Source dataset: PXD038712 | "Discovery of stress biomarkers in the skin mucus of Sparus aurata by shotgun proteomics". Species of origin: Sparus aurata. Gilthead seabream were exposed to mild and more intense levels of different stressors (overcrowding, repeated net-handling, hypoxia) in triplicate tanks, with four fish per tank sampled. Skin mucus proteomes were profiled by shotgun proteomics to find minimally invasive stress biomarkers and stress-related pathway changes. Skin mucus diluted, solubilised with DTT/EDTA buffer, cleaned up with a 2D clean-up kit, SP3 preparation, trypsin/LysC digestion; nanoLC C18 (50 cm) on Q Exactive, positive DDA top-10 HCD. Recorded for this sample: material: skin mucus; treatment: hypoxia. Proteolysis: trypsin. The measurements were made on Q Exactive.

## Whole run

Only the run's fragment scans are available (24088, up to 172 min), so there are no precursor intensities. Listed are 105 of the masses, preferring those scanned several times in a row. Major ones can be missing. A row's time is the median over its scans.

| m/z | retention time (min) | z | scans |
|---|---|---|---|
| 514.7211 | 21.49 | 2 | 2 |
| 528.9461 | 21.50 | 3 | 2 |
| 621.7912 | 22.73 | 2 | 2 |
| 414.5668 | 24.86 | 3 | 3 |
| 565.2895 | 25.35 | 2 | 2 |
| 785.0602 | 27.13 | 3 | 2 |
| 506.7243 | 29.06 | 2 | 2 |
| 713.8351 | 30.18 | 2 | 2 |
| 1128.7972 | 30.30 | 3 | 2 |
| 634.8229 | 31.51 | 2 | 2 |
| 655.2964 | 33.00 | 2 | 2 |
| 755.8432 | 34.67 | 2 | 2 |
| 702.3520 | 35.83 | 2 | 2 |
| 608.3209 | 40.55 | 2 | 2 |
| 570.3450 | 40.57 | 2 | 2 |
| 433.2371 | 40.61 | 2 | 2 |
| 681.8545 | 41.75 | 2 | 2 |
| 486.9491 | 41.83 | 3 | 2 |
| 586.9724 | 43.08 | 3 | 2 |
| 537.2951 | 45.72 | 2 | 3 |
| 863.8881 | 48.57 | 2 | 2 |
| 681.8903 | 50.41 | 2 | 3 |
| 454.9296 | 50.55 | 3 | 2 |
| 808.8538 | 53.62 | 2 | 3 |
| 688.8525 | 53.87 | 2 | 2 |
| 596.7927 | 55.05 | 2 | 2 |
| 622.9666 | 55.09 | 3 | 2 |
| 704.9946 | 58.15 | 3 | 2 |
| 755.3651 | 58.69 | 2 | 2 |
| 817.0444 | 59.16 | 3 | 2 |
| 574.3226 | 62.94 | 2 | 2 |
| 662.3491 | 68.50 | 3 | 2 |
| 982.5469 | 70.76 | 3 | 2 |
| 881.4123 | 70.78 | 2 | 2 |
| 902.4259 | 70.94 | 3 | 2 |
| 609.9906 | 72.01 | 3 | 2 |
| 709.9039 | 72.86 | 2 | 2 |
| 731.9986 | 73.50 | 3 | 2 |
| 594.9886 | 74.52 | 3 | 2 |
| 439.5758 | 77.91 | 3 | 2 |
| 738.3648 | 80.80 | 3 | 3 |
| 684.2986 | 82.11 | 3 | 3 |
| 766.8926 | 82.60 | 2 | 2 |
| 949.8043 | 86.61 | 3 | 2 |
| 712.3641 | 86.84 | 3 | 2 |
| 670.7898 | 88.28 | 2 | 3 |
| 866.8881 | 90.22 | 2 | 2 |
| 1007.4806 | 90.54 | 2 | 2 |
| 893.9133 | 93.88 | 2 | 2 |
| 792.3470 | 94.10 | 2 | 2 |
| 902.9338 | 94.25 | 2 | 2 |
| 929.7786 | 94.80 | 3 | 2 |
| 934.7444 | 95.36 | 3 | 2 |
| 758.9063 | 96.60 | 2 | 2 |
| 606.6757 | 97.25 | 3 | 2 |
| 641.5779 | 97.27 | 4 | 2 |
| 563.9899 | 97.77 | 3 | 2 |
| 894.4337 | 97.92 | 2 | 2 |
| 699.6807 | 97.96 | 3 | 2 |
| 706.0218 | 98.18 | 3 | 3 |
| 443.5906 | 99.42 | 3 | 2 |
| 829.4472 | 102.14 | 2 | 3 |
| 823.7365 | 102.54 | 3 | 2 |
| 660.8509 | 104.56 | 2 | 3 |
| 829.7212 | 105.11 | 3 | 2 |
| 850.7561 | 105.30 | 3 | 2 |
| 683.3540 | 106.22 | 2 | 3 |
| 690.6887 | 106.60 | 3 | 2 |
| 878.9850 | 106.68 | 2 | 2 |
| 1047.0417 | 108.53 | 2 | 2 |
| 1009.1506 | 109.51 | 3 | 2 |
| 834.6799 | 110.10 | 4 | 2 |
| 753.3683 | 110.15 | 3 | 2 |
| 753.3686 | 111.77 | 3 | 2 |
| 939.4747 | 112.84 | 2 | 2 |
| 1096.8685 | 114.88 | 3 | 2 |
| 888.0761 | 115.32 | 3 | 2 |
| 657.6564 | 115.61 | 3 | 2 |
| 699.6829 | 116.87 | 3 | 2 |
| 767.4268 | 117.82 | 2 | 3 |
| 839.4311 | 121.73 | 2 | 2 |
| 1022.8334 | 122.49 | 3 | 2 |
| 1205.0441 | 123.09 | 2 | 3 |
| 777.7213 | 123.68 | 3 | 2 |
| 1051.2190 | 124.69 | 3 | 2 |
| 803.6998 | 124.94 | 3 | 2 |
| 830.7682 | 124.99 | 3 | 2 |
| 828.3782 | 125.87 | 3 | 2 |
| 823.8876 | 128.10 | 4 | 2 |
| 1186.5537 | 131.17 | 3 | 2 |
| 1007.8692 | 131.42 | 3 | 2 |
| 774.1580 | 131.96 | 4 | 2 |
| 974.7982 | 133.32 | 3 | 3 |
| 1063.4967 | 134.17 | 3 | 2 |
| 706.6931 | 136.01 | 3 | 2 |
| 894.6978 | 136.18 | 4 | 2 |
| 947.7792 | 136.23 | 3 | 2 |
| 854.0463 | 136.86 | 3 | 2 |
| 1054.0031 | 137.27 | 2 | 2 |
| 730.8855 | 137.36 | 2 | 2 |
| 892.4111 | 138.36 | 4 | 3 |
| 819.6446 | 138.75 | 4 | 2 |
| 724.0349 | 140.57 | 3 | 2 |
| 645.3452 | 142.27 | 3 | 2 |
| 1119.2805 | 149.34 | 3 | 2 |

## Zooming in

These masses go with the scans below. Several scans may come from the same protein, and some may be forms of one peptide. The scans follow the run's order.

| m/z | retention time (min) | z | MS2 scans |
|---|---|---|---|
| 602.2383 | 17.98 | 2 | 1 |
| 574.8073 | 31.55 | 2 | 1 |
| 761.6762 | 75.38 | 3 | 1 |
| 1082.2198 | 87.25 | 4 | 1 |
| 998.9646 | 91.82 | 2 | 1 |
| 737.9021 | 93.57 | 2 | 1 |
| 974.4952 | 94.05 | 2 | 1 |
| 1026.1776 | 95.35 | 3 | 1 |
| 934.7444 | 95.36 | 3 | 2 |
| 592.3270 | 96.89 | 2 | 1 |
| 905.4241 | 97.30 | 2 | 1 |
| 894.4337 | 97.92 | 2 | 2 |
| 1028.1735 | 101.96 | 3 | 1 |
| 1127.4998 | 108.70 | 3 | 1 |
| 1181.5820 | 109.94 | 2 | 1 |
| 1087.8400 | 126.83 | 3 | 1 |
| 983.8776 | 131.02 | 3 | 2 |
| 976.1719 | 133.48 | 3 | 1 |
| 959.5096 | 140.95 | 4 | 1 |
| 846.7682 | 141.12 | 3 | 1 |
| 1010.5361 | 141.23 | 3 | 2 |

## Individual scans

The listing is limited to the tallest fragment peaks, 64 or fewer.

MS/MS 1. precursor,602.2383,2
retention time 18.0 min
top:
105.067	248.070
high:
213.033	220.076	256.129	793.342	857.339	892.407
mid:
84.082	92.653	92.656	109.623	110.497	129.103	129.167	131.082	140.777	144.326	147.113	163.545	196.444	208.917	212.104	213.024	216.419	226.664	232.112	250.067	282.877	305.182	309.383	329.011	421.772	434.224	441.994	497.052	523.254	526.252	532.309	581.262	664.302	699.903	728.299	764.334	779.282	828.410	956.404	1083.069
Candidate: SC(+57.02)VEM(+15.99)M(+15.99)EGTK
Confidence: 99%
Other possibilities: -
Peak assignments: y1 at 147.113, y3 at 305.182, y4 at 434.224, y5 at 581.262, y6 at 728.299, y7 at 857.339, y8 at 956.404, b2 at 248.070, y1-H2O at 129.103, y6-CH4SO at 664.302, y7-CH4SO at 793.342, y8-CH4SO at 892.407, a2 at 220.076, immonium K-NH3 at 84.082

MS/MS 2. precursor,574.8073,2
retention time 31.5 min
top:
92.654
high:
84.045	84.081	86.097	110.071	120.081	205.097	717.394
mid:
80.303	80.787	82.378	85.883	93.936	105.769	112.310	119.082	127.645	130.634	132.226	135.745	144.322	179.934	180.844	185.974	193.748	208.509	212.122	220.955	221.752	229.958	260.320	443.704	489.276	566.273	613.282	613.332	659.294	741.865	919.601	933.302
Candidate: GFVQLDEGRK
Confidence: 90%
Other possibilities: -
Peak assignments: y4 at 489.276, y6 at 717.394, b2 at 205.097, immonium E-H2O at 84.045, immonium K-NH3 at 84.081, immonium L/I at 86.097, immonium F at 120.081

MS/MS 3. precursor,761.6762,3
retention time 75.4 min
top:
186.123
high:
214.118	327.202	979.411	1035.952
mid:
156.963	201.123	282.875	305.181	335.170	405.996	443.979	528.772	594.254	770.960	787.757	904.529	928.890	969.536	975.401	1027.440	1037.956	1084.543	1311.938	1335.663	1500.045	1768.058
Candidate: NVLTGSADNSC(+57.02)RLWDC(+57.02)ETGK
Confidence: 60%
Other possibilities: -
Peak assignments: y3 at 305.181, y5 at 594.254, b2 at 214.118, b3 at 327.202, a2 at 186.123

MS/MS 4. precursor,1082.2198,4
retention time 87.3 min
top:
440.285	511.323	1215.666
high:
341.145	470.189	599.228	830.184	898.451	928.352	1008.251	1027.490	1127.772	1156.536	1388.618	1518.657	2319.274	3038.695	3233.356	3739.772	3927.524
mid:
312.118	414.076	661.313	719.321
Candidate: EAEPNEEEPGGGDRGPEVQATTEETAQETMEEEEEAPVPK
Confidence: 60%
Other possibilities: -
Peak assignments: y4 at 440.285, y5 at 511.323, y8 at 898.451, y9 at 1027.490, y10 at 1156.536, y12 at 1388.618, b8 at 928.352, b3-H2O at 312.118, internal-EPN at 341.145, internal-EPNE at 470.189, internal-PNEEE at 599.228

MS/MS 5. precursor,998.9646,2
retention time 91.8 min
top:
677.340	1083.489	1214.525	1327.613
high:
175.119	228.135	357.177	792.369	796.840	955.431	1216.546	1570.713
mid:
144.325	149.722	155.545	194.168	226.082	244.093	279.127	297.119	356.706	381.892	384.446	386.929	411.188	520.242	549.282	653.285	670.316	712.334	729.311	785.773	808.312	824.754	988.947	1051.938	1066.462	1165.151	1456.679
Candidate: INEANQLMQYDQC(+57.02)LTR
Confidence: 99%
Other possibilities: -
Peak assignments: y1 at 175.119, y4 at 549.282, y5 at 677.340, y6 at 792.369, y7 at 955.431, y8 at 1083.489, y9 at 1214.525, y10 at 1327.613, b2 at 228.135, b3 at 357.177, b6 at 670.316, y8-NH3 at 1066.462, b4-NH3 at 411.188, b6-NH3 at 653.285, internal-NE-H2O at 226.082, internal-NE at 244.093

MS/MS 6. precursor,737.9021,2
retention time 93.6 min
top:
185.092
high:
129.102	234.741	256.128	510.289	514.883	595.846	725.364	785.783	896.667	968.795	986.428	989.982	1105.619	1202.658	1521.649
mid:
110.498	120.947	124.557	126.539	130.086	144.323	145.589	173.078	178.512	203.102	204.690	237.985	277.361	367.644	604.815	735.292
Candidate: none found

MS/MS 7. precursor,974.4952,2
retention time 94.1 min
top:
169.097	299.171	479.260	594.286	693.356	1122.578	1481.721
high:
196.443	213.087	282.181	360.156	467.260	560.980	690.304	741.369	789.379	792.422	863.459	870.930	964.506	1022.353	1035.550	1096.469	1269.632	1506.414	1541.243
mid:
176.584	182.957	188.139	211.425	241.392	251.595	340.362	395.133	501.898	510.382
Candidate: IGQPAPDFSATAVVN(+0.98)GQFK
Confidence: 99%
Other possibilities: -
Peak assignments: y4 at 479.260, y5 at 594.286, y6 at 693.356, y7 at 792.422, y8 at 863.459, y9 at 964.506, y10 at 1035.550, y11 at 1122.578, y12 at 1269.632, y14 at 1481.721, y14++ at 741.369, b3 at 299.171, b5 at 467.260, internal-PA at 169.097, internal-PD at 213.087, internal-PDF at 360.156

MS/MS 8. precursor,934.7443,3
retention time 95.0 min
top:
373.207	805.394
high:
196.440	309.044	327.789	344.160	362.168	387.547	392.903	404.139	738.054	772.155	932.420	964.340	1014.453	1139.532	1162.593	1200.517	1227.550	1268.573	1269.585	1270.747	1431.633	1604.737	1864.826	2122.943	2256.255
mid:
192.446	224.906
Candidate: GLMTEEDYPYTAYEDTC(+57.02)VYKPEK
Confidence: 90%
Other possibilities: -
Peak assignments: y3 at 373.207, y9 at 1139.532, y10 at 1268.573, y11 at 1431.633, y15++ at 932.420, y19++ at 1200.517, internal-PYT-H2O at 344.160, internal-PYT at 362.168, y10 M+1 at 1269.585

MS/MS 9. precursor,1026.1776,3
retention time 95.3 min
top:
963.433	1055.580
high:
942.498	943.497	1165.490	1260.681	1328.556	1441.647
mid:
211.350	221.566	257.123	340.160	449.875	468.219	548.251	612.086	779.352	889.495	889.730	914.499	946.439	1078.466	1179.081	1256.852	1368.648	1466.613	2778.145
Candidate: NTSRLEQILPNQQLLYSDPSQSDSNTK
Confidence: 90%
Other possibilities: -
Peak assignments: y7 at 779.352, y9 at 963.433, y10 at 1078.466, y11 at 1165.490, y12 at 1328.556, y13 at 1441.647, b8 at 942.498, b9 at 1055.580, a8 at 914.499, internal-QQ at 257.123, internal-PNQ at 340.160, internal-PNQQ at 468.219, b8 M+1 at 943.497

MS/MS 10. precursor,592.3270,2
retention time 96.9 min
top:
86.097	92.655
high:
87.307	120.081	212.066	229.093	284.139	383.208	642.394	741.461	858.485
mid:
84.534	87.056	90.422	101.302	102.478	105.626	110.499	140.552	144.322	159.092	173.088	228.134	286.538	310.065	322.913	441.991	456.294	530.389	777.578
Candidate: NNDVVPWVLK
Confidence: 90%
Other possibilities: -
Peak assignments: y5 at 642.394, y6 at 741.461, b2 at 229.093, b2-NH3 at 212.066, a1 at 87.056, internal-VPW at 383.208, immonium L/I at 86.097, immonium W at 159.092

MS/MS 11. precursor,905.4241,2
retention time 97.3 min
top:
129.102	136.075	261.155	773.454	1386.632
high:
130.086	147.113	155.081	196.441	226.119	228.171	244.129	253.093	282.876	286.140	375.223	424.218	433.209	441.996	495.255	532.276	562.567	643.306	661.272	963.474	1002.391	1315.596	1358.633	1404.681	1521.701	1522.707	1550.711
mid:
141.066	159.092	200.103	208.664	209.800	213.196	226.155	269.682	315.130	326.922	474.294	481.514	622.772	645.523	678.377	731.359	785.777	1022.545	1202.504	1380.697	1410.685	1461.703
Candidate: GGAYGPFNTDVTLAYNK with a sodium ion in place of a proton (+21.982 Da); the site is not settled
Confidence: 90%
Other possibilities: -
Peak assignments: y1 at 147.113, y2 at 261.155, y3 at 424.218, y4 at 495.255, y12 at 1404.681, y13 at 1461.703, y13++ at 731.359, b10 at 1002.391, b12 at 1202.504, b13 at 1315.596, b14 at 1386.632, y1-H2O at 129.102, y1-NH3 at 130.086, y2-NH3 at 244.129, a14 at 1358.633, immonium Y at 136.075

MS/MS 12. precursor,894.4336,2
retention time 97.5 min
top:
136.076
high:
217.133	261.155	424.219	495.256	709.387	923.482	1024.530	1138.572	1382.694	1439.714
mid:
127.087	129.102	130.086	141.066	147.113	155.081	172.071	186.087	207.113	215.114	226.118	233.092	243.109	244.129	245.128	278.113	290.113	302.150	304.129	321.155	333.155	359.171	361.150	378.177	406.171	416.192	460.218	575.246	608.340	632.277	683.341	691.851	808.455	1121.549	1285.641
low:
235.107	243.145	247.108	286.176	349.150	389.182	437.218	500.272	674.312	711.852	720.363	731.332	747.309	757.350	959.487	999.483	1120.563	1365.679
Compared with scan 11, the neutral mass is about 21.98 Da lighter. The peaks in common include scan 11's y1, y2, y3 and y4. Moved by the same mass, divided by the ion's charge: scan 11's y12 to 1382.694, y13 to 1439.714, y13++ to 720.363.
Candidate: GGAYGPFNTDVTLAYNK
Confidence: 99%
Other possibilities: -
Peak assignments: y1 at 147.113, y2 at 261.155, y3 at 424.219, y4 at 495.256, y5 at 608.340, y6 at 709.387, y7 at 808.455, y8 at 923.482, y9 at 1024.530, y10 at 1138.572, y11 at 1285.641, y12 at 1382.694, y12++ at 691.851, y13 at 1439.714, y13++ at 720.363, b3 at 186.087, b4 at 349.150, b5 at 406.171, y1-H2O at 129.102, y1-NH3 at 130.086, y2-H2O at 243.145, y2-NH3 at 244.129, y10-H2O at 1120.563, y10-NH3 at 1121.549, y12-NH3 at 1365.679, y12-NH3++ at 683.341, y13-NH3++ at 711.852, b7-H2O at 632.277, b8-NH3 at 747.309, a4 at 321.155, a5 at 378.177, internal-GP-CO at 127.087, internal-GP at 155.081, internal-AY-CO at 207.113, internal-PF-CO at 217.133, internal-AY at 235.107, internal-PF at 245.128, internal-YN at 278.113, internal-TLA at 286.176, internal-GPF at 302.150, internal-PFN at 359.171, internal-AYGP at 389.182, internal-GPFN at 416.192, internal-PFNT at 460.218, internal-PFNTD at 575.246, internal-PFNTDV at 674.312, immonium Y at 136.076

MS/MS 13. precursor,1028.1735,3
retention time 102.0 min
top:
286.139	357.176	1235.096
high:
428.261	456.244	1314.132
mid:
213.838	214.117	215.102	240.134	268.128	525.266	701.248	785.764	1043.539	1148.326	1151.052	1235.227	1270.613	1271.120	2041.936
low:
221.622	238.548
Candidate: (+42.01)-ATAAVSAPAGC(+57.02)GPSPGSGTELVRGQAFDVGPR
Confidence: 90%
Other possibilities: -
Peak assignments: y4 at 428.261, y23++ at 1151.052, y25++ at 1235.096, y27++ at 1314.132, b2 at 215.102, b3 at 286.139, b4 at 357.176, b5 at 456.244, b27++ at 1270.613, b3-H2O at 268.128, b6-H2O at 525.266, internal-APA at 240.134, b27++ M+1 at 1271.120

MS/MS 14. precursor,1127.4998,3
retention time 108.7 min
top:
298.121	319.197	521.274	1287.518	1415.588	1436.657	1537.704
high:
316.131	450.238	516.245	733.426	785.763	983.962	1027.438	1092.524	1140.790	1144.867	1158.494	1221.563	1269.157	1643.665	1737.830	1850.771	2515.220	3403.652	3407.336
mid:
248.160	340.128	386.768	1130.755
Candidate: ALNSSDSTHNMEQPMSITSQEDDELVAMATK
Confidence: 90%
Other possibilities: -
Peak assignments: y2 at 248.160, y3 at 319.197, y4 at 450.238, y5 at 521.274, y7 at 733.426, y10 at 1092.524, y11 at 1221.563, y13 at 1436.657, y14 at 1537.704, y16 at 1737.830, b10 at 1027.438, b11 at 1158.494, b12 at 1287.518, b13 at 1415.588, b15 at 1643.665, internal-PMS-H2O at 298.121, internal-PMS at 316.131

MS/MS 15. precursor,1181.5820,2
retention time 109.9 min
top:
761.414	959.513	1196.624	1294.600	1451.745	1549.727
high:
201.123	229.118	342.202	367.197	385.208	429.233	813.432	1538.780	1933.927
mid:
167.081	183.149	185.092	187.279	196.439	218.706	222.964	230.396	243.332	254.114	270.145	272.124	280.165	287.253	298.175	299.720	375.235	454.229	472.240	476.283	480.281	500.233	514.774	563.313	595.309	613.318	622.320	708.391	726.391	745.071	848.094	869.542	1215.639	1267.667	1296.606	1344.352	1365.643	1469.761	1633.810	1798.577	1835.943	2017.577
Candidate: DIISPSLSPSAPAS(+79.97)PTPTSTLSR
Confidence: 98%
Other possibilities: -
Peak assignments: y3 at 375.235, y4 at 476.283, y5 at 563.313, y7 at 761.414, y9 at 959.513, y12 at 1294.600, y13 at 1365.643, y15 at 1549.727, y19 at 1933.927, b2 at 229.118, b3 at 342.202, b4 at 429.233, b6 at 613.318, b8 at 813.432, y12-H3PO4 at 1196.624, y13-H3PO4 at 1267.667, y15-H3PO4 at 1451.745, y16-H3PO4 at 1538.780, y19-H3PO4 at 1835.943, b6-H2O at 595.309, b7-H2O at 708.391, a2 at 201.123, internal-SP-H2O at 167.081, internal-SP at 185.092, internal-SPS-H2O at 254.114, internal-SPS at 272.124, internal-ISP-H2O at 280.165, internal-ISP at 298.175, internal-ISPS at 385.208

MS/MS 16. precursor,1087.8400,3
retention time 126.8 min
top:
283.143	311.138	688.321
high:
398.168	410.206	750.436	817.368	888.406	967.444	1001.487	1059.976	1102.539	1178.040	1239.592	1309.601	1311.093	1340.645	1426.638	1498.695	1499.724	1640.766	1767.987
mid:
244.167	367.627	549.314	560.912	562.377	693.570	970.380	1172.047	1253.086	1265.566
Candidate: YFVAYDGDLVADYEAASATHTLAEPEEASR
Confidence: 90%
Other possibilities: -
Peak assignments: y6 at 688.321, y7 at 817.368, y8 at 888.406, y9 at 1001.487, y10 at 1102.539, y11 at 1239.592, y12 at 1340.645, y14 at 1498.695, y16 at 1640.766, y20++ at 1059.976, y25++ at 1309.601, y27++ at 1426.638, b2 at 311.138, b3 at 410.206, a2 at 283.143

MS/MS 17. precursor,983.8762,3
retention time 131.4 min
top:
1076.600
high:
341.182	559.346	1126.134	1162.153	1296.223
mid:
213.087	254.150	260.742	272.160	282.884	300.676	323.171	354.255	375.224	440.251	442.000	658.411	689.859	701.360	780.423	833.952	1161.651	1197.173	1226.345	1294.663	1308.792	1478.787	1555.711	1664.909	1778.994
Candidate: GLTSPTAAVPSSPVDRGQVSAITVVALLDK
Confidence: 90%
Other possibilities: -
Peak assignments: y3 at 375.224, y5 at 559.346, y6 at 658.411, y21++ at 1076.600, y22++ at 1126.134, y23++ at 1161.651, y24++ at 1197.173, y26++ at 1296.223, b3 at 272.160, b3-H2O at 254.150, b4-H2O at 341.182, b9-H2O at 780.423, internal-PTAAV at 440.251, y23++ M+1 at 1162.153

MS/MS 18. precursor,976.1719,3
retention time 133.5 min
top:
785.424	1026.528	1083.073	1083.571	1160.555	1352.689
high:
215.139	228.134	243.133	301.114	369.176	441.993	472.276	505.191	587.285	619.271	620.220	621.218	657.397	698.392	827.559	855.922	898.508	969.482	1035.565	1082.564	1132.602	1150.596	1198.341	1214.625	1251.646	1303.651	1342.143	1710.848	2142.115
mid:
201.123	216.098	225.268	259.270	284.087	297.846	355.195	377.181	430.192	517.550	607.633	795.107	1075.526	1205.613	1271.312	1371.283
Candidate: SINDAYVLLNLGDSVTTDHISPAGNIAR
Confidence: 90%
Other possibilities: -
Peak assignments: y7 at 698.392, y8 at 785.424, y9 at 898.508, y10 at 1035.565, y11 at 1150.596, y12 at 1251.646, y13 at 1352.689, y17 at 1710.848, y17++ at 855.922, y19++ at 969.482, y21++ at 1082.564, b2 at 201.123, b4 at 430.192, internal-NDA at 301.114, y21++ M+1 at 1083.073, y21++ M+2 at 1083.571

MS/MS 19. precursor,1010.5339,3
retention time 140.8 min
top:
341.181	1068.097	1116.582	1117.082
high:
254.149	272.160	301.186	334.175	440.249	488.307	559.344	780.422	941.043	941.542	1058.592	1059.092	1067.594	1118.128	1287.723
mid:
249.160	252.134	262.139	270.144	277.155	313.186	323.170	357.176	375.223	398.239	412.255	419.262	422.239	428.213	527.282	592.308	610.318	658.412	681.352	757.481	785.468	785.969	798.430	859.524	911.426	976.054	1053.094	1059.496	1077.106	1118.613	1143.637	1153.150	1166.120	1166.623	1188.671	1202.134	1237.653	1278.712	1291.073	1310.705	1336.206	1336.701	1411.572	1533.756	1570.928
Against scan 17, the neutral mass is about 79.97 Da heavier. The peaks in common include scan 17's b3, y3, y5 and y6. Shifted by that mass, divided by the ion's charge: that scan's y21++ to 1116.582, y22++ to 1166.120, y26++ to 1336.206.
Candidate: GLTSPTAAVPSS(+79.97)PVDRGQVSAITVVALLDK
Confidence: 75%
Other possibilities: GLTSPTAAVPS(+79.97)SPVDRGQVSAITVVALLDK, probability 10%
The site of the modification is ambiguous.
Peak assignments under the best match: y2 at 262.139, y3 at 375.223, y4 at 488.307, y5 at 559.344, y6 at 658.412, y7 at 757.481, y15++ at 785.468, y18++ at 941.043, y21++ at 1116.582, y22++ at 1166.120, y26++ at 1336.206, b3 at 272.160, b9 at 798.430, y21-H3PO4++ at 1067.594, b3-H2O at 254.149, b4-H2O at 341.181, b7-H2O at 610.318, b8-H2O at 681.352, b9-H2O at 780.422, internal-PTA-H2O at 252.134, internal-PTA at 270.144, internal-SPTA at 357.176, internal-PTAAV at 440.249, y15++ M+1 at 785.969, y18++ M+1 at 941.542, y21++ M+1 at 1117.082, y22++ M+1 at 1166.623, y26++ M+1 at 1336.701

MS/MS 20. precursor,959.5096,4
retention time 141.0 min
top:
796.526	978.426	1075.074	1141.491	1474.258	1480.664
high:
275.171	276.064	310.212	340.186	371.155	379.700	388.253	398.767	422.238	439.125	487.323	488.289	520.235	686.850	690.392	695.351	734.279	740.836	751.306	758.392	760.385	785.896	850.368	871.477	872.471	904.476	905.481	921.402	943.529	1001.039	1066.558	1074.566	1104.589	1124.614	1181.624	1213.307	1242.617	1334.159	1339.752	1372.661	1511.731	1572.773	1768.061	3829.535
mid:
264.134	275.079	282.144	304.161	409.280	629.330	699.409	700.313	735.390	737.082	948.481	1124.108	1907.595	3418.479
Candidate: QAPQTIHLPTGDTLDVFDAAERYQQSGVPLVVLAGK
Confidence: 90%
Other possibilities: -
Peak assignments: y3 at 275.171, y4 at 388.253, y5 at 487.323, y8 at 796.526, y8++ at 398.767, y18++ at 943.529, y19++ at 1001.039, y20++ at 1074.566, y21++ at 1124.108, y22++ at 1181.624, b7-H2O at 758.392, b7-H2O++ at 379.700, b8-H2O at 871.477, b12-NH3 at 1242.617, b15-H2O++ at 785.896, b28-NH3++ at 1511.731, internal-VPL at 310.212, internal-PTGD at 371.155, internal-VPLV at 409.280, internal-PQTIHL at 690.392, y20++ M+1 at 1075.074, y21++ M+1 at 1124.614

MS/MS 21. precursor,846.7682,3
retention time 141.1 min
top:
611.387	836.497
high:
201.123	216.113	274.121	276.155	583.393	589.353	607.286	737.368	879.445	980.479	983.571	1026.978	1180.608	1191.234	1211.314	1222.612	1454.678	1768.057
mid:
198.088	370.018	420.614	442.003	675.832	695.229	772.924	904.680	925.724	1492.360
Candidate: IREIVPAGFTC(+57.02)NTDDFISLLEK
Confidence: 90%
Other possibilities: -
Peak assignments: y2 at 276.155, y5 at 589.353, y10 at 1180.608, y12 at 1454.678, b5 at 611.387, b8 at 836.497, b9 at 983.571, a5 at 583.393

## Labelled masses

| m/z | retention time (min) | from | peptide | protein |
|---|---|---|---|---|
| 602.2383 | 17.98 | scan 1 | SC(+57.02)VEM(+15.99)M(+15.99)EGTK | B30.2/SPRY domain-containing protein (A0A671Y2X0) |
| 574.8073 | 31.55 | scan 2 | GFVQLDEGRK | RARS1 |
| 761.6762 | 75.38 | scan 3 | NVLTGSADNSC(+57.02)RLWDC(+57.02)ETGK (uncertain) | EIF3I, if the peptide is right |
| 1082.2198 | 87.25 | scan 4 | EAEPNEEEPGGGDRGPEVQATTEETAQETMEEEEEAPVPK (uncertain) | gspt1l, if the peptide is right |
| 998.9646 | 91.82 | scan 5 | INEANQLMQYDQC(+57.02)LTR | GALNT7 |
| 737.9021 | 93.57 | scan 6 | unknown | - |
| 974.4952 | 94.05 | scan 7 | IGQPAPDFSATAVVN(+0.98)GQFK | prdx2 |
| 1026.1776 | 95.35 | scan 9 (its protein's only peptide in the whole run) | NTSRLEQILPNQQLLYSDPSQSDSNTK | FCHO2 (rests on one peptide) |
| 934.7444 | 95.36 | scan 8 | GLMTEEDYPYTAYEDTC(+57.02)VYKPEK | CTSH |
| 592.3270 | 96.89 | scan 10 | NNDVVPWVLK | ECPAS |
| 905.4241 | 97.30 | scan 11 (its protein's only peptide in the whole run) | GGAYGPFNTDVTLAYNK with a sodium ion in place of a proton (+21.982 Da) (unlocalised) | Complement C1q-like protein 4 (A0A671VVJ8) (rests on one peptide) |
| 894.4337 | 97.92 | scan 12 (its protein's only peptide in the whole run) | GGAYGPFNTDVTLAYNK | Complement C1q-like protein 4 (A0A671VVJ8) (rests on one peptide) |
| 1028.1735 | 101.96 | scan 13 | (+42.01)-ATAAVSAPAGC(+57.02)GPSPGSGTELVRGQAFDVGPR | MAPK1 |
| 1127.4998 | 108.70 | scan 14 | ALNSSDSTHNMEQPMSITSQEDDELVAMATK | ECPAS |
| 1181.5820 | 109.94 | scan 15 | DIISPSLSPSAPAS(+79.97)PTPTSTLSR | CAVIN2 |
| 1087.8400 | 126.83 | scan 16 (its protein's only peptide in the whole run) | YFVAYDGDLVADYEAASATHTLAEPEEASR | LIG3 (rests on one peptide) |
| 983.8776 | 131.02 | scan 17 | GLTSPTAAVPSSPVDRGQVSAITVVALLDK | CAVIN2 |
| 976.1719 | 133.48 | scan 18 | SINDAYVLLNLGDSVTTDHISPAGNIAR | ACO1 |
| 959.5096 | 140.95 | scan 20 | QAPQTIHLPTGDTLDVFDAAERYQQSGVPLVVLAGK | ACO1 |
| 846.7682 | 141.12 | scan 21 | IREIVPAGFTC(+57.02)NTDDFISLLEK | HAT1 |
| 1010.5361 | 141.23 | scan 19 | GLTSPTAAVPSS(+79.97)PVDRGQVSAITVVALLDK (site uncertain) | CAVIN2 |

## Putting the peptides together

- Scans 10 and 14: 2 peptides of Ecm29 proteasome adaptor and scaffold (ECPAS, A0A671YKB3). These scans cover residues 762-792 and 931-940 of its 1847 residues.
- Scans 15, 17 and 19: 2 peptides of Caveolae associated protein 2a (CAVIN2, A0A671W2Q9). These scans cover residues 33-55 and 60-89 of its 503 residues.
- Scans 18 and 20: 2 peptides of Cytoplasmic aconitate hydratase (ACO1, A0A671UBX0). These scans cover residues 681-708 and 757-792 of its 910 residues.